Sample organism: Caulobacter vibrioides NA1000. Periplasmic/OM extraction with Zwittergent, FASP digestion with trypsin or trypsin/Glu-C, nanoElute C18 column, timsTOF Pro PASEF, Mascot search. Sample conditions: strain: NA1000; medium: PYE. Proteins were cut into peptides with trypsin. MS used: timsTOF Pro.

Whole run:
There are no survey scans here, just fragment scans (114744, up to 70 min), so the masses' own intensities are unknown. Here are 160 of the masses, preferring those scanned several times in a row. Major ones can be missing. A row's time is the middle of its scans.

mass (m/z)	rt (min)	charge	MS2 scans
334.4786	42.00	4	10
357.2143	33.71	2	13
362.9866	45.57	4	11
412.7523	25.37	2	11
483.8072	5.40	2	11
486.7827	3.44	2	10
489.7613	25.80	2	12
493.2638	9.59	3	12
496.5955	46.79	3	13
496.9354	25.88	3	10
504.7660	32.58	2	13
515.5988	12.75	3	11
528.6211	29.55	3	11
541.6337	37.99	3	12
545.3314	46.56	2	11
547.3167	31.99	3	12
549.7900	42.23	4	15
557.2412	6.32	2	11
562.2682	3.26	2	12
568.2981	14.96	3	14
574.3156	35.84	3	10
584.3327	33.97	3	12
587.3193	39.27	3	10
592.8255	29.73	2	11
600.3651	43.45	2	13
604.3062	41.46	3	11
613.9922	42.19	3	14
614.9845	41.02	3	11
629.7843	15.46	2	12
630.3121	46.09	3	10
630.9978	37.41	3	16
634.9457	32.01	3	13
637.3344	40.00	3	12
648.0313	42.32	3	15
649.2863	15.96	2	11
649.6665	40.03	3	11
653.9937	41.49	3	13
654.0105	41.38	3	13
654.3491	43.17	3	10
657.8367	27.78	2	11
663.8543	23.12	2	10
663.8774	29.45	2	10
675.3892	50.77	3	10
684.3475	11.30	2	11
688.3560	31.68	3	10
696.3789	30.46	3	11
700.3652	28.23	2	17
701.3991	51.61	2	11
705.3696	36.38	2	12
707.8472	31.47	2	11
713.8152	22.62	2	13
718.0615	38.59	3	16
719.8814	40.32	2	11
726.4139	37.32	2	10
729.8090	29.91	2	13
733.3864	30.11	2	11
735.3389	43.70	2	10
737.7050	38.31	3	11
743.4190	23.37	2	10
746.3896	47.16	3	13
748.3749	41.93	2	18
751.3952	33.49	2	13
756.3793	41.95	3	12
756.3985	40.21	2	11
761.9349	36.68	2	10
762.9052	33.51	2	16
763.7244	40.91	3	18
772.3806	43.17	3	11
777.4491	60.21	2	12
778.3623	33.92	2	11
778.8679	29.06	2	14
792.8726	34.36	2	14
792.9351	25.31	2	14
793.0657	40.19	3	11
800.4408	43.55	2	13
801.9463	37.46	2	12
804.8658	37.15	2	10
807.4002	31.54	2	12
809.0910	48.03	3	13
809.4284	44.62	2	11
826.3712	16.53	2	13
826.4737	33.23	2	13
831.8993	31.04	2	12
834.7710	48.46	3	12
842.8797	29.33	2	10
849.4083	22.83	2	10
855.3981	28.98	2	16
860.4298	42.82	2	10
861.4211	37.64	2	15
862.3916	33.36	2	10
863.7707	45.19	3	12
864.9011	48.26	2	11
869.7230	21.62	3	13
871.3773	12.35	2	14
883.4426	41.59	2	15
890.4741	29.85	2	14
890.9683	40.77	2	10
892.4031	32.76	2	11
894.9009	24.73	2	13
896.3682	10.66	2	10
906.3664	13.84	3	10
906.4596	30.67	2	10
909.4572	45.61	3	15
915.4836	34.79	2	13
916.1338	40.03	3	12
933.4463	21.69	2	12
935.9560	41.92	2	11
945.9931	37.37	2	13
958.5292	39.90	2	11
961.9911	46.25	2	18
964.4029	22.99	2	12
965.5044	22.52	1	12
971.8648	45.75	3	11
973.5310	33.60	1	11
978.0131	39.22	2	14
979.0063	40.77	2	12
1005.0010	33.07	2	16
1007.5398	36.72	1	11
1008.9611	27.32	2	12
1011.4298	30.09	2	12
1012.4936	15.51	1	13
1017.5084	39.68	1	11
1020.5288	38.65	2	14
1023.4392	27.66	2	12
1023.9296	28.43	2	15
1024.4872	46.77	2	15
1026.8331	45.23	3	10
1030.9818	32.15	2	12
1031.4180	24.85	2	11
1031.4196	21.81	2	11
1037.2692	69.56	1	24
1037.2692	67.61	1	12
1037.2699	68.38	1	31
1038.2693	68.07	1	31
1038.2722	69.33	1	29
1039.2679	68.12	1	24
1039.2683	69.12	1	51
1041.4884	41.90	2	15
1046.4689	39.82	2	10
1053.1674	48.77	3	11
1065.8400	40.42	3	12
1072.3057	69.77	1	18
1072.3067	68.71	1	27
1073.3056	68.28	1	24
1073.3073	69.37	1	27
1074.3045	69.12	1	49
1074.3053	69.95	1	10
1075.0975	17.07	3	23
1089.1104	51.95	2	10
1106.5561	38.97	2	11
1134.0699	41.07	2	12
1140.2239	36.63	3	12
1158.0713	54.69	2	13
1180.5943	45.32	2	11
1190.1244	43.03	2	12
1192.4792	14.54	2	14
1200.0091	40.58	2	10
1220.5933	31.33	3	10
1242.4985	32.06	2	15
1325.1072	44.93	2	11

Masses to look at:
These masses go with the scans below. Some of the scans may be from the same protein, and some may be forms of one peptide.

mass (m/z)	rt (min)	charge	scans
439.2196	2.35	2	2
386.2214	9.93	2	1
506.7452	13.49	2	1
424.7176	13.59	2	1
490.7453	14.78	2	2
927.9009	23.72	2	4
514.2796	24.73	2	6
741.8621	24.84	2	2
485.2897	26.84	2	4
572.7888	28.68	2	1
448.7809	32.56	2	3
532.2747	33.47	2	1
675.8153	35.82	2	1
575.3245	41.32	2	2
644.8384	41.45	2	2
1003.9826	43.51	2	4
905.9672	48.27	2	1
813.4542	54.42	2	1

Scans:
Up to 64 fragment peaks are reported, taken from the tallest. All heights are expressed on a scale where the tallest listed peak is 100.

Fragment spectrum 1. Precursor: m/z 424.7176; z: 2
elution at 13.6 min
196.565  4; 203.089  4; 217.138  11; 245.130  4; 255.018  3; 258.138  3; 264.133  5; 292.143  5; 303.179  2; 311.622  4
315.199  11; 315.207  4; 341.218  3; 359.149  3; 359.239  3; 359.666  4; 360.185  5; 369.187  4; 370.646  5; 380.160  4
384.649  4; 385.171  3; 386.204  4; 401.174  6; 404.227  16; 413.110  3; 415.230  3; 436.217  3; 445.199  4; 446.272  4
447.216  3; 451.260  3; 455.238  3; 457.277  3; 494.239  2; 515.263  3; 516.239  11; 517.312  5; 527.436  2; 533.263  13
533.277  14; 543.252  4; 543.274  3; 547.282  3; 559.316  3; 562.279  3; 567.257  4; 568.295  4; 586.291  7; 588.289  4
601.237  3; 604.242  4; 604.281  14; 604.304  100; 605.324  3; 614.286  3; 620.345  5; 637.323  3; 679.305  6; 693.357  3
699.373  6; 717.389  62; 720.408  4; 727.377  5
Suggested sequence: MLAETGAR (prob. 99%)
Peak labels:
217.138: a2+
245.130: b2+
303.179: y3+
404.227: y4+
515.263: y5-H2O+
516.239: y5-NH3+
533.263: y5+
586.291: y6-H2O+
604.304: y6+
699.373: y7-H2O+
717.389: y7+

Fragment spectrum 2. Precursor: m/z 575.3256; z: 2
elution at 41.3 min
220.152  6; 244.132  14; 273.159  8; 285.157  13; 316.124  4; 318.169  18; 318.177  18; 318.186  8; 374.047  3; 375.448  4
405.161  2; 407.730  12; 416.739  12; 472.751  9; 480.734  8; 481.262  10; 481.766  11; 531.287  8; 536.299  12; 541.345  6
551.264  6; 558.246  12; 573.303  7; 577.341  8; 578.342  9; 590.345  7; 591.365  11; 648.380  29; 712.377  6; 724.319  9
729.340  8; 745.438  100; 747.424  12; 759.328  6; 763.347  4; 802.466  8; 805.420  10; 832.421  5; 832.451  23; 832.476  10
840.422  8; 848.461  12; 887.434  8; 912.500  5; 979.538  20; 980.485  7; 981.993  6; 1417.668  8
Suggested sequence: AVFSPAFIAAR (prob. 99%)
Peak labels:
318.177: b3+
407.730: y8-H2O++
416.739: y8++
481.262: y9-H2O++
481.766: y9-NH3++
531.287: y10-NH3++
573.303: b6+
577.341: y5+
648.380: y6+
745.438: y7+
832.476: y8+
979.538: y9+

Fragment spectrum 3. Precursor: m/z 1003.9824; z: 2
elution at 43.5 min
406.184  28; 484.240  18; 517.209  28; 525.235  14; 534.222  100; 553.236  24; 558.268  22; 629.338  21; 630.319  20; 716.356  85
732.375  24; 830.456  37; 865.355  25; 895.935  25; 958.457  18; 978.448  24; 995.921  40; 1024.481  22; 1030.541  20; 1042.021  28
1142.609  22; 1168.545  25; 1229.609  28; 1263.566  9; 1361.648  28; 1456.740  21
Suggested sequence: AESTYPESLAELSPEDLR (prob. 60%)
Peak labels:
534.222: b5-H2O+
629.338: y5+
716.356: y6+
865.355: b8+
978.448: b9+
1142.609: y10+

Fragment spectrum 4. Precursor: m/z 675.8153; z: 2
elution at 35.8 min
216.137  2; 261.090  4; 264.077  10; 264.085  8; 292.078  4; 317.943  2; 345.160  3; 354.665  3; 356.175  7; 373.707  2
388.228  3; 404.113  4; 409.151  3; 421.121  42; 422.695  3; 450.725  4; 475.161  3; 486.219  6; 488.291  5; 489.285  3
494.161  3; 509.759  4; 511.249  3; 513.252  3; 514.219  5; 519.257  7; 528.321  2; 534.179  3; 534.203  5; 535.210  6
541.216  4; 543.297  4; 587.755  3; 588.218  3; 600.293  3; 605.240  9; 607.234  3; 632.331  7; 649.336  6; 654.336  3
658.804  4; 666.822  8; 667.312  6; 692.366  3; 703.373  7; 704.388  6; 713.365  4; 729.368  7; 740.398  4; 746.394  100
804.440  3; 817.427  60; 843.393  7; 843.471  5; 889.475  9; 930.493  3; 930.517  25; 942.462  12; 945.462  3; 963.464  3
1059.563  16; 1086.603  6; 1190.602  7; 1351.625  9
Suggested sequence: C[+57.0215]MELAPNFAAAR (prob. 99%)
Peak labels:
261.090: int ME
264.085: a2+
292.078: b2+
373.707: y7++
388.228: y4+
421.121: b3+
534.203: b4+
605.240: b5+
649.336: y6+
666.822: p-H2O++
667.312: p-NH3++
729.368: y7-NH3+
746.394: y7+
817.427: y8+
930.517: y9+
1059.563: y10+
1190.602: y11+

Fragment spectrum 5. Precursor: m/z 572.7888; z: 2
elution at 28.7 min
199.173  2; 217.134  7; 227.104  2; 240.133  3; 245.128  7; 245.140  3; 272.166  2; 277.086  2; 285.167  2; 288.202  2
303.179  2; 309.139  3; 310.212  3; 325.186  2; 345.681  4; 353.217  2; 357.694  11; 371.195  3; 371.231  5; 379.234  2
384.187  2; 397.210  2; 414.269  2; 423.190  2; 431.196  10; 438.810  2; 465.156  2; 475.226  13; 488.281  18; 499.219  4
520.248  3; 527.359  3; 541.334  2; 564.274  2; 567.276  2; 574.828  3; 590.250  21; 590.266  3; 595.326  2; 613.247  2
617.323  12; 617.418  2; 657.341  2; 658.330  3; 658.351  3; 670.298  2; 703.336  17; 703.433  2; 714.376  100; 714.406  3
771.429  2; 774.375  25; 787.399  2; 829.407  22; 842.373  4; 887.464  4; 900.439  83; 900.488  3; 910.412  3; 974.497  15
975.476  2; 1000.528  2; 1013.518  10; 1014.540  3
Suggested sequence: MIADPEAEIR (prob. 99%)
Peak labels:
217.134: a2+
245.128: b2+
288.202: y2+
357.694: y6++
397.210: int IADP
431.196: b4+
488.281: y4+
564.274: p-NH3++
617.323: y5+
714.376: y6+
829.407: y7+
900.439: y8+
1013.518: y9+

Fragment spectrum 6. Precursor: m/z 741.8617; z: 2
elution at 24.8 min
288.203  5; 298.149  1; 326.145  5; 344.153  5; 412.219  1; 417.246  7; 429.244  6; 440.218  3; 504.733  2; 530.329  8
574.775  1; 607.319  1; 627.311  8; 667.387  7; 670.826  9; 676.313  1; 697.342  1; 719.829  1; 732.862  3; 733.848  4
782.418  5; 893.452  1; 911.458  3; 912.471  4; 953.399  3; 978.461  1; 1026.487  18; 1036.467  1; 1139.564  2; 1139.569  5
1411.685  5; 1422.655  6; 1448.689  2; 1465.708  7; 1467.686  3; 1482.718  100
Suggested sequence: AASNIDEDHLELR (prob. 99%)
Peak labels:
288.203: y2+
326.145: b4-H2O+
344.153: b4+
417.246: y3+
440.218: b5-NH3+
530.329: y4+
627.311: y10++
667.387: y5+
670.826: y11++
697.342: y12-H2O++
732.862: p-H2O++
782.418: y6+
893.452: y7-H2O+
911.458: y7+
953.399: b9+
1026.487: y8+
1139.569: y9+
1411.685: y12+
1482.718: p+

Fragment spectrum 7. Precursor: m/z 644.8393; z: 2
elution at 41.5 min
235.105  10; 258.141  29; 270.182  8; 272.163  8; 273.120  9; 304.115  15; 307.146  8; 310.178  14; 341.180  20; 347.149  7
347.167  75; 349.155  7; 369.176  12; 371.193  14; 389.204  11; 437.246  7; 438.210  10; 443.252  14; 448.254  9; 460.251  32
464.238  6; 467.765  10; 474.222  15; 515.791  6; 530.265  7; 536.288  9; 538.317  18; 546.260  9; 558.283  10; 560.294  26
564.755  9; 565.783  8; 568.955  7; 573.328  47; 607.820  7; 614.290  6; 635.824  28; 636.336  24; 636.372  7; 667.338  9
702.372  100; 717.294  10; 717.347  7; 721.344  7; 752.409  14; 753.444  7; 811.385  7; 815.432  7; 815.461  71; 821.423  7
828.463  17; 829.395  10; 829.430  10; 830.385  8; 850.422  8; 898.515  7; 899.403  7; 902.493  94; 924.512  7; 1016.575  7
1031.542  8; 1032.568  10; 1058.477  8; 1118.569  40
Suggested sequence: GLSESLELLGDR (prob. 99%)
Peak labels:
273.120: y2-NH3+
304.115: int SES
347.167: y3+
369.176: b4-H2O+
443.252: int SLEL
460.251: y4+
474.222: b5+
607.820: y11-NH3++
702.372: y6+
815.461: y7+
829.430: b8+
902.493: y8+
1031.542: y9+
1118.569: y10+

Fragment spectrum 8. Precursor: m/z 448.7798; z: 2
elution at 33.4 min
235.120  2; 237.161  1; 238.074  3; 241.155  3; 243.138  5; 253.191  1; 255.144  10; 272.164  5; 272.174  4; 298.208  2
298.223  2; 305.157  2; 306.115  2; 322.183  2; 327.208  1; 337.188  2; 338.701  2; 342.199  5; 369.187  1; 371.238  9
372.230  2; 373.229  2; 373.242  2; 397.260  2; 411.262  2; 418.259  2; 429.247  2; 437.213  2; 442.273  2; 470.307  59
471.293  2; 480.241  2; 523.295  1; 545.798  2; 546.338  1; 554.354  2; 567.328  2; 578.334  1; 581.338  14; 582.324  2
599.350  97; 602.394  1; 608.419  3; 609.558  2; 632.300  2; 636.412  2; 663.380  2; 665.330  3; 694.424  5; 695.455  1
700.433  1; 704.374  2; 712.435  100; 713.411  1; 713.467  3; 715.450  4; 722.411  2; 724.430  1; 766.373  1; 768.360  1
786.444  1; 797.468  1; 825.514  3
Suggested sequence: AILEVVPR (prob. 99%)
Peak labels:
255.144: y2-NH3+
272.174: y2+
298.208: b3+
342.199: int LEV
371.238: y3+
470.307: y4+
581.338: y5-H2O+
582.324: y5-NH3+
599.350: y5+
694.424: y6-H2O+
712.435: y6+
825.514: y7+

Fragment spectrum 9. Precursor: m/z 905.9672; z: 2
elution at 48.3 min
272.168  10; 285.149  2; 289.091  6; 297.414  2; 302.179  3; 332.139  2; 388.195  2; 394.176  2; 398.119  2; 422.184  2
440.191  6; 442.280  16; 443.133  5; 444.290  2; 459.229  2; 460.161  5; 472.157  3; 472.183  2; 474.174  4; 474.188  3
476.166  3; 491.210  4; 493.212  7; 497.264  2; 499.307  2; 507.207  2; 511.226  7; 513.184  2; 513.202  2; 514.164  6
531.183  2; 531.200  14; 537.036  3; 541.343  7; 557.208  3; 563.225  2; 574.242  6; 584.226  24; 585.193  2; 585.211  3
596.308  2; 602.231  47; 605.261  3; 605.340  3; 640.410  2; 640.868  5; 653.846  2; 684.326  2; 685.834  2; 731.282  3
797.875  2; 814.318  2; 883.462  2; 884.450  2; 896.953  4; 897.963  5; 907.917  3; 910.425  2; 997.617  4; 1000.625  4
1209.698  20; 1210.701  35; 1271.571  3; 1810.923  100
Suggested sequence: GGQGC[+57.0215]AAPDPIFVVGLPR (prob. 90%)
Peak labels:
272.168: y2+
442.280: y4+
443.133: b5-NH3+
460.161: b5+
499.307: y9++
513.184: b6-H2O+
514.164: b6-NH3+
531.200: b6+
541.343: y5+
574.242: a7+
584.226: b7-H2O+
585.211: b7-NH3+
602.231: b7+
640.410: y6+
640.868: y12++
814.318: b9+
896.953: p-H2O++
997.617: y9+
1209.698: y11+
1810.923: p+

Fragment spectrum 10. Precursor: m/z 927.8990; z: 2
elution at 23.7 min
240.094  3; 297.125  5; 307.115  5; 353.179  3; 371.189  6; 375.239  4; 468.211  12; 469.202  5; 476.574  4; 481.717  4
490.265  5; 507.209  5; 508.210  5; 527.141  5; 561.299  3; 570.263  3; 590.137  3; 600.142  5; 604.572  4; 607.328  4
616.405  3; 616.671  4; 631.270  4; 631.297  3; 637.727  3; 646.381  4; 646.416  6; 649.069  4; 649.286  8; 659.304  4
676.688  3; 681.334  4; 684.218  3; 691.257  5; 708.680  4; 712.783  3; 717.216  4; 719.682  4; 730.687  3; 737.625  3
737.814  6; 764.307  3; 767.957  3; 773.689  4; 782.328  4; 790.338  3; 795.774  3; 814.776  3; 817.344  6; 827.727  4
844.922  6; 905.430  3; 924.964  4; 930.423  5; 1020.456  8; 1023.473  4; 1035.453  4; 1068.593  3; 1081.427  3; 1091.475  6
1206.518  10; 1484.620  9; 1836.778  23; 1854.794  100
Suggested sequence: EQLDYDADENTADTVR (prob. 99%)
Peak labels:
240.094: b2-H2O+
353.179: b3-H2O+
371.189: b3+
375.239: y3+
468.211: b4-H2O+
469.202: b4-NH3+
490.265: y4+
507.209: int LDYD
561.299: y5+
631.270: b5-H2O+
649.286: b5+
764.307: b6+
790.338: y14-H2O++
817.344: b7-H2O+
905.430: y8+
1020.456: y9+
1091.475: y10+
1206.518: y11+
1484.620: y13+
1854.794: p+

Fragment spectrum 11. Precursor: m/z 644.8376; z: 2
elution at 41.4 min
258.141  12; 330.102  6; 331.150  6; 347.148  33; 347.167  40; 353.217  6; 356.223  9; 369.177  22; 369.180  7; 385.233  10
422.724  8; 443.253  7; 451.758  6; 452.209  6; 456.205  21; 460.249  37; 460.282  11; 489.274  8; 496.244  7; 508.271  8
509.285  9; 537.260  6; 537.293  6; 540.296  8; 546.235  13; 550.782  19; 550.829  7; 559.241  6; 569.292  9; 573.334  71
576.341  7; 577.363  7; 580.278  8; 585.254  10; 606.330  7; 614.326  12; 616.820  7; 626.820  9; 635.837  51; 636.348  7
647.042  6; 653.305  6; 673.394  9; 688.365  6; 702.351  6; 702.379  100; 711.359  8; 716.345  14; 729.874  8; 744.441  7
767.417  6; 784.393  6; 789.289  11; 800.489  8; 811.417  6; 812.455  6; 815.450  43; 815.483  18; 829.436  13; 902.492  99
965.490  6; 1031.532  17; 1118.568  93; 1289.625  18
The same precursor as scan 7 and at about the same time. Shared peaks include scan 7's b8+, y3+, y4+, y6+, y7+, y8+, y9+ and y10+.
Suggested sequence: GLSESLELLGDR (prob. 99%)
Peak labels:
258.141: b3+
347.167: y3+
369.177: b4-H2O+
443.253: int SLEL
451.758: y8++
456.205: b5-H2O+
460.249: y4+
550.782: y10-H2O++
569.292: b6-H2O+
573.334: y5+
635.837: p-H2O++
702.379: y6+
716.345: b7+
811.417: b8-H2O+
815.450: y7+
829.436: b8+
902.492: y8+
1031.532: y9+
1118.568: y10+

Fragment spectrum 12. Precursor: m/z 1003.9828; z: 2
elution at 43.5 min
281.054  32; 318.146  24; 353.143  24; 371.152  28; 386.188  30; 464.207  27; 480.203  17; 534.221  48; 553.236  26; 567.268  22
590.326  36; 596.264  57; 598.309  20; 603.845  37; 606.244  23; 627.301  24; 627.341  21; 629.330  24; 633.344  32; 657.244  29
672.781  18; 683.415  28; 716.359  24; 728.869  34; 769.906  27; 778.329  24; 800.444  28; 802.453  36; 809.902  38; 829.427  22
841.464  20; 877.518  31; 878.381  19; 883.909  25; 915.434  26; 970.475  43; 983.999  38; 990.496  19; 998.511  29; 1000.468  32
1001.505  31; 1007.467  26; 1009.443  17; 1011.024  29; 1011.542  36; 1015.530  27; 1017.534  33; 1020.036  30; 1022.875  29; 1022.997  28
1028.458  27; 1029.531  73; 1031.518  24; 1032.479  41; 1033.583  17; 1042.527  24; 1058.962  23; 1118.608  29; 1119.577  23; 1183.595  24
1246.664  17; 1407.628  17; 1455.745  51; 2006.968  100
Suggested sequence: AESTYPESLAELSPEDLR (prob. 90%)
Peak labels:
371.152: b4-H2O+
534.221: b5-H2O+
629.330: y5+
716.359: y6+
778.329: b7+
809.902: y14++
829.427: y7+
1029.531: y9+
1455.745: y13+
2006.968: p+

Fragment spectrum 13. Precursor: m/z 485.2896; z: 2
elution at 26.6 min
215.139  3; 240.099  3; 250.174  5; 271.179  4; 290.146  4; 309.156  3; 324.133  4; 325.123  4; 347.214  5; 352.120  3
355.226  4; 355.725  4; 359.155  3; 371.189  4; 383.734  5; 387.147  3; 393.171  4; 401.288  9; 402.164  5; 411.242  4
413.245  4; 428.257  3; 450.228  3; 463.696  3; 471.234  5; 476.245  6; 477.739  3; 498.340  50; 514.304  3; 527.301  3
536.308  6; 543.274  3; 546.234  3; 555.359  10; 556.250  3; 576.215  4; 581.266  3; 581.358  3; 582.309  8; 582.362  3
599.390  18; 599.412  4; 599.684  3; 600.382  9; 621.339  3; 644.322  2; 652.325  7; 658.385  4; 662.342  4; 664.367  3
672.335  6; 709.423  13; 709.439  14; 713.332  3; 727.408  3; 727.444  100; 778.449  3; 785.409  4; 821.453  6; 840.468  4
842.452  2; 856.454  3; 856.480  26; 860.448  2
Suggested sequence: LEQTPLIR (prob. 99%)
Peak labels:
215.139: a2+
271.179: y2-NH3+
355.226: y6-H2O++
359.155: int EQT
371.189: b3+
401.288: y3+
498.340: y4+
582.362: y5-NH3+
599.390: y5+
664.367: b6-H2O+
709.439: y6-H2O+
727.444: y6+
778.449: b7-NH3+
856.480: y7+

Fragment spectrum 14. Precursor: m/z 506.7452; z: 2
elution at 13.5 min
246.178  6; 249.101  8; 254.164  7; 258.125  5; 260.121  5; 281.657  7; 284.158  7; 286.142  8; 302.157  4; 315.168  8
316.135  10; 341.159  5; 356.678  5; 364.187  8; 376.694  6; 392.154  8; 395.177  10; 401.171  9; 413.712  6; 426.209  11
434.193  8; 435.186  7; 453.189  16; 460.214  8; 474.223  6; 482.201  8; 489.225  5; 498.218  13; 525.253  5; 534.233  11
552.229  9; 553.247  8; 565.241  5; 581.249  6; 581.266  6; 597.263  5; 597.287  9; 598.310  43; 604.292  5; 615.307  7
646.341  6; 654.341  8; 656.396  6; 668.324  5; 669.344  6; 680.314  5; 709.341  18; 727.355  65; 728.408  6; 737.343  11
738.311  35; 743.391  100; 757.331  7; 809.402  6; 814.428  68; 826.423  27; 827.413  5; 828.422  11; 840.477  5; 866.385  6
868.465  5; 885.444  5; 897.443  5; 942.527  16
Suggested sequence: DAVEHWQK (prob. 99%)
Peak labels:
286.142: b3+
413.712: y6++
453.189: int EHW
534.233: b5-H2O+
581.249: int EHWQ
598.310: y4+
709.341: y5-H2O+
727.355: y5+
738.311: b6+
809.402: y6-NH3+
826.423: y6+
866.385: b7+
897.443: y7+
Probably co-isolated: AKAPLGDDVK/2 at m/z 507.29, with y6+ 646.341, y7+ 743.391, y8+ 814.428, y9+ 942.527

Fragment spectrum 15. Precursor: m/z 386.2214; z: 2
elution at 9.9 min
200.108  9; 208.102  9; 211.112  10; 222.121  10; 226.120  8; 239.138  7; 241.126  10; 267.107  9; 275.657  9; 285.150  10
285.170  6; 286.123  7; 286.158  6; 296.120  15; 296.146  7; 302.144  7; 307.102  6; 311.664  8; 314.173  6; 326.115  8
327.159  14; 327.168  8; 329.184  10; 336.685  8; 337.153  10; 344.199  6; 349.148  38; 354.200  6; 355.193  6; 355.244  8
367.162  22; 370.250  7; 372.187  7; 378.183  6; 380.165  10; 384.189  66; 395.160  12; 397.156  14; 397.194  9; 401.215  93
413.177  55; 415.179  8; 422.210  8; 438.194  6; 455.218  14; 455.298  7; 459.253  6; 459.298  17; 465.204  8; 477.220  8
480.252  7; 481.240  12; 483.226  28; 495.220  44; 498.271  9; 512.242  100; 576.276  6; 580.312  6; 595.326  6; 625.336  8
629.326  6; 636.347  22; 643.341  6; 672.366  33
Suggested sequence: VSALEPR (prob. 40%)
Peak labels:
314.173: int ALE
336.685: y6++
384.189: y3-NH3+
401.215: y3+
672.366: y6+

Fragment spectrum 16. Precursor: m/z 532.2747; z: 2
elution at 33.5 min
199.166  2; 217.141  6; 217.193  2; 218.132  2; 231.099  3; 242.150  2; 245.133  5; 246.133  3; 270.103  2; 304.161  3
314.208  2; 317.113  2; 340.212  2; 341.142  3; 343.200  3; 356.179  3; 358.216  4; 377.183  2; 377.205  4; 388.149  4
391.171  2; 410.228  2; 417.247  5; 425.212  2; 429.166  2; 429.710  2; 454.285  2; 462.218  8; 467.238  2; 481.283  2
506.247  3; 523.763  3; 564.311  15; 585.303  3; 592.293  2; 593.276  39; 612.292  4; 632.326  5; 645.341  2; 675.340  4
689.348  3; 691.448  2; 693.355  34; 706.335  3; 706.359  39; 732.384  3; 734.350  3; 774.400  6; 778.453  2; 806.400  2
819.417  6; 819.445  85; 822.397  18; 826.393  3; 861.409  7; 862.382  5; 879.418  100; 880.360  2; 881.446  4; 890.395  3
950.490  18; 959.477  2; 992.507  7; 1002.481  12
Suggested sequence: ALGEEFLER (prob. 50%) / ALGEEFIER (prob. 50%)
Peak labels (top candidate):
242.150: b3+
304.161: y2+
417.247: y3+
523.763: p-NH3++
564.311: y4+
675.340: y5-H2O+
693.355: y5+
822.397: y6+
861.409: y7-H2O+
879.418: y7+
992.507: y8+
Probably co-isolated: LMLLSETEK/2 at m/z 532.29, with b2+ 245.133, b3+ 358.216, y3+ 377.205, y4+ 506.247, y5+ 593.276, y6+ 706.359, y7+ 819.445, y8+ 950.490

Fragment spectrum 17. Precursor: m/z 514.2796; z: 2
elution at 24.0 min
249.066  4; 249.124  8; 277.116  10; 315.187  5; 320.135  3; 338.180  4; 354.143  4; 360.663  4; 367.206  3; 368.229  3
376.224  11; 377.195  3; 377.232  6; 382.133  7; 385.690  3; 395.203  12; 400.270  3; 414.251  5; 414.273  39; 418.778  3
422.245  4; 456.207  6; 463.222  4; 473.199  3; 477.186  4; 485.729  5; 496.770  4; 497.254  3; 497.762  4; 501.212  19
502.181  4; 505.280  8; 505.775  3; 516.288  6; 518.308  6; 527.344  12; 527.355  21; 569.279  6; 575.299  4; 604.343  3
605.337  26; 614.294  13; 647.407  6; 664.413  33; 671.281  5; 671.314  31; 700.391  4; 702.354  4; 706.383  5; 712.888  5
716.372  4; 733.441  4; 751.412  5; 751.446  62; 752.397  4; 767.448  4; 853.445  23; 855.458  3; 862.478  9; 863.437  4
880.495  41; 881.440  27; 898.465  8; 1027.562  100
Suggested sequence: FESHLGPLK (prob. 99%)
Peak labels:
249.124: a2+
277.116: b2+
338.180: int SHL
354.143: int ESH
376.224: y7++
395.203: int SHLG
414.273: y4+
501.212: b4+
505.280: p-H2O++
505.775: p-NH3++
527.355: y5+
614.294: b5+
664.413: y6+
671.314: b6+
733.441: y7-H2O+
751.446: y7+
862.478: y8-H2O+
863.437: b8-H2O+
880.495: y8+
881.440: b8+
1027.562: p+

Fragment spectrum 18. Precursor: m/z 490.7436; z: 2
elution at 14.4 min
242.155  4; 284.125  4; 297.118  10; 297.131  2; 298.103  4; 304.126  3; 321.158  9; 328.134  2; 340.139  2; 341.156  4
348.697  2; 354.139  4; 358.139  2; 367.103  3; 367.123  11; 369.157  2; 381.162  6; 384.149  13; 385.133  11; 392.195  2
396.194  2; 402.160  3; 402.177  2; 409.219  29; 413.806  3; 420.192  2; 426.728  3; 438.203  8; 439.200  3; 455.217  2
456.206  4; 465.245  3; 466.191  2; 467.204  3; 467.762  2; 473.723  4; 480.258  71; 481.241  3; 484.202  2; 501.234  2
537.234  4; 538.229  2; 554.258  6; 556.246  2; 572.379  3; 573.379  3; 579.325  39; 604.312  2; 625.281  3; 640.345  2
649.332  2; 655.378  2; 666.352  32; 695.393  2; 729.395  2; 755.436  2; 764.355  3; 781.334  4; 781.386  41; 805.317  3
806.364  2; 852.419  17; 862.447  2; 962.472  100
Suggested sequence: QADSVAAYR (prob. 99%)
Peak labels:
297.118: b3-H2O+
298.103: b3-NH3+
321.158: y2-NH3+
384.149: b4-H2O+
385.133: b4-NH3+
392.195: y3-NH3+
402.160: b4+
409.219: y3+
480.258: y4+
484.202: b5-NH3+
501.234: b5+
554.258: b6-H2O+
579.325: y5+
649.332: y6-NH3+
666.352: y6+
764.355: y7-NH3+
781.386: y7+
806.364: b8+
852.419: y8+

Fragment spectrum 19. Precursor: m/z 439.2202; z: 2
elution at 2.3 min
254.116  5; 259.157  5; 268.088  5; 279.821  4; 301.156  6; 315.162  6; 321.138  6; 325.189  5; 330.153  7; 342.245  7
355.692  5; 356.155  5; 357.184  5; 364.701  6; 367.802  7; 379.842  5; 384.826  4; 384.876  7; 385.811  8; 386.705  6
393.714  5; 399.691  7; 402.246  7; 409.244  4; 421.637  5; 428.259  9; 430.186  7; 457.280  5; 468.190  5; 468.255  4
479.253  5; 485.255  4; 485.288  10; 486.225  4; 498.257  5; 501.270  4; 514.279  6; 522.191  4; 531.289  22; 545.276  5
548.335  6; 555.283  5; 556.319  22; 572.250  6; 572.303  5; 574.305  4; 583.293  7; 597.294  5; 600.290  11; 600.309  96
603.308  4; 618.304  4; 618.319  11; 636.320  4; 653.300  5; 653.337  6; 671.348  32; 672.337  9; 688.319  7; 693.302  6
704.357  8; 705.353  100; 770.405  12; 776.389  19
Suggested sequence: TASSEQVR (prob. 99%)
Peak labels:
402.246: y3+
531.289: y4+
600.309: y5-H2O+
618.319: y5+
705.353: y6+
776.389: y7+

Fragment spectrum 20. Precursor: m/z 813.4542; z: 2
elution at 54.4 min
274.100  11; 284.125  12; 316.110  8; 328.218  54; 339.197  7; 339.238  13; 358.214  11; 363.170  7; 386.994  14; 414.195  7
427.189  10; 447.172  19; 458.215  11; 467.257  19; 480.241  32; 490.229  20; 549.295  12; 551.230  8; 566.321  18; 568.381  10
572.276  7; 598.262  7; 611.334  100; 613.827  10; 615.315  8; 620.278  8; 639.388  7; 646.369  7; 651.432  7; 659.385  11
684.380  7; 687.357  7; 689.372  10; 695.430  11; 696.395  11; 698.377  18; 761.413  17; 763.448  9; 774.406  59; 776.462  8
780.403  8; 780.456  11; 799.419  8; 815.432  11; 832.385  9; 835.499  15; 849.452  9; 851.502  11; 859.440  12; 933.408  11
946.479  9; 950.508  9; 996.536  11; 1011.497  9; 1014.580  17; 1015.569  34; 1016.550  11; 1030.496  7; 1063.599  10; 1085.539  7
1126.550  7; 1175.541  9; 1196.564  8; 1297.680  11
Suggested sequence: QALGPVLTAYPDAPVI selected as M+1 (prob. 80%)
Peak labels:
328.218: y3+
467.257: b5+
480.241: int PDAPV
549.295: b6-NH3+
566.321: b6+
611.334: y6+
763.448: b8-NH3+
774.406: y7+
780.456: b8+
851.502: b9+
946.479: y9+
996.536: b10-H2O+
1014.580: b10+
1297.680: b13+

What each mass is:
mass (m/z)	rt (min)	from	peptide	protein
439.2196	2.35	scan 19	TASSEQVR	Tetratricopeptide repeat family protein (A0A0H3CBU7)
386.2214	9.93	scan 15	VSALEPR (only a guess)	Tetratricopeptide repeat family protein (A0A0H3CBU7), if the peptide is right
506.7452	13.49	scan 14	DAVEHWQK	Tetratricopeptide repeat family protein (A0A0H3CBU7)
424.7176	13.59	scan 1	MLAETGAR	Tetratricopeptide repeat family protein (A0A0H3CBU7)
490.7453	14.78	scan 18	QADSVAAYR	Tetratricopeptide repeat family protein (A0A0H3CBU7)
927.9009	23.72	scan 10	EQLDYDADENTADTVR	Tetratricopeptide repeat family protein (A0A0H3CBU7)
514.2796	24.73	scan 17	FESHLGPLK	Tetratricopeptide repeat family protein (A0A0H3CBU7)
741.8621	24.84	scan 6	AASNIDEDHLELR	3-oxoacyl-ACP synthase (A0A0H3C839)
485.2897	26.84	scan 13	LEQTPLIR	3-oxoacyl-ACP synthase (A0A0H3C839)
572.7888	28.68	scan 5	MIADPEAEIR	Tetratricopeptide repeat family protein (A0A0H3CBU7)
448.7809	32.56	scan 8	AILEVVPR	Tetratricopeptide repeat family protein (A0A0H3CBU7)
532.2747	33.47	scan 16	ALGEEFLER (I or L uncertain)	Tetratricopeptide repeat family protein (A0A0H3CBU7)
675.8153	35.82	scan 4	C[+57.0215]MELAPNFAAAR	Tetratricopeptide repeat family protein (A0A0H3CBU7)
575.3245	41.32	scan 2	AVFSPAFIAAR	Tetratricopeptide repeat family protein (A0A0H3CBU7)
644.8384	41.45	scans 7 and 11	GLSESLELLGDR	Tetratricopeptide repeat family protein (A0A0H3CBU7)
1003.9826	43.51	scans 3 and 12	AESTYPESLAELSPEDLR	Tetratricopeptide repeat family protein (A0A0H3CBU7)
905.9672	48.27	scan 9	GGQGC[+57.0215]AAPDPIFVVGLPR	Tetratricopeptide repeat family protein (A0A0H3CBU7)
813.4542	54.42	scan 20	QALGPVLTAYPDAPVI selected as M+1 (uncertain)	Tetratricopeptide repeat family protein (A0A0H3CBU7), if the peptide is right

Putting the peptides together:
- Scans 1, 2, 4, 5, 7, 8, 9, 10, 11, 12, 14, 16, 17, 18 and 19: 14 peptides of Tetratricopeptide repeat family protein (CCNA_03228, A0A0H3CBU7). These scans cover residues 36-43, 118-129, 184-191, 205-216, 297-305, 384-399, 402-430, 470-496, 593-602, 628-635 and 641-657 of its 673 residues. Scans 3, 15 and 20 may belong here too.
- Scans 6 and 13: 2 peptides of 3-oxoacyl-ACP synthase (CCNA_00907, A0A0H3C839). These scans cover residues 44-51 and 84-96 of its 242 residues.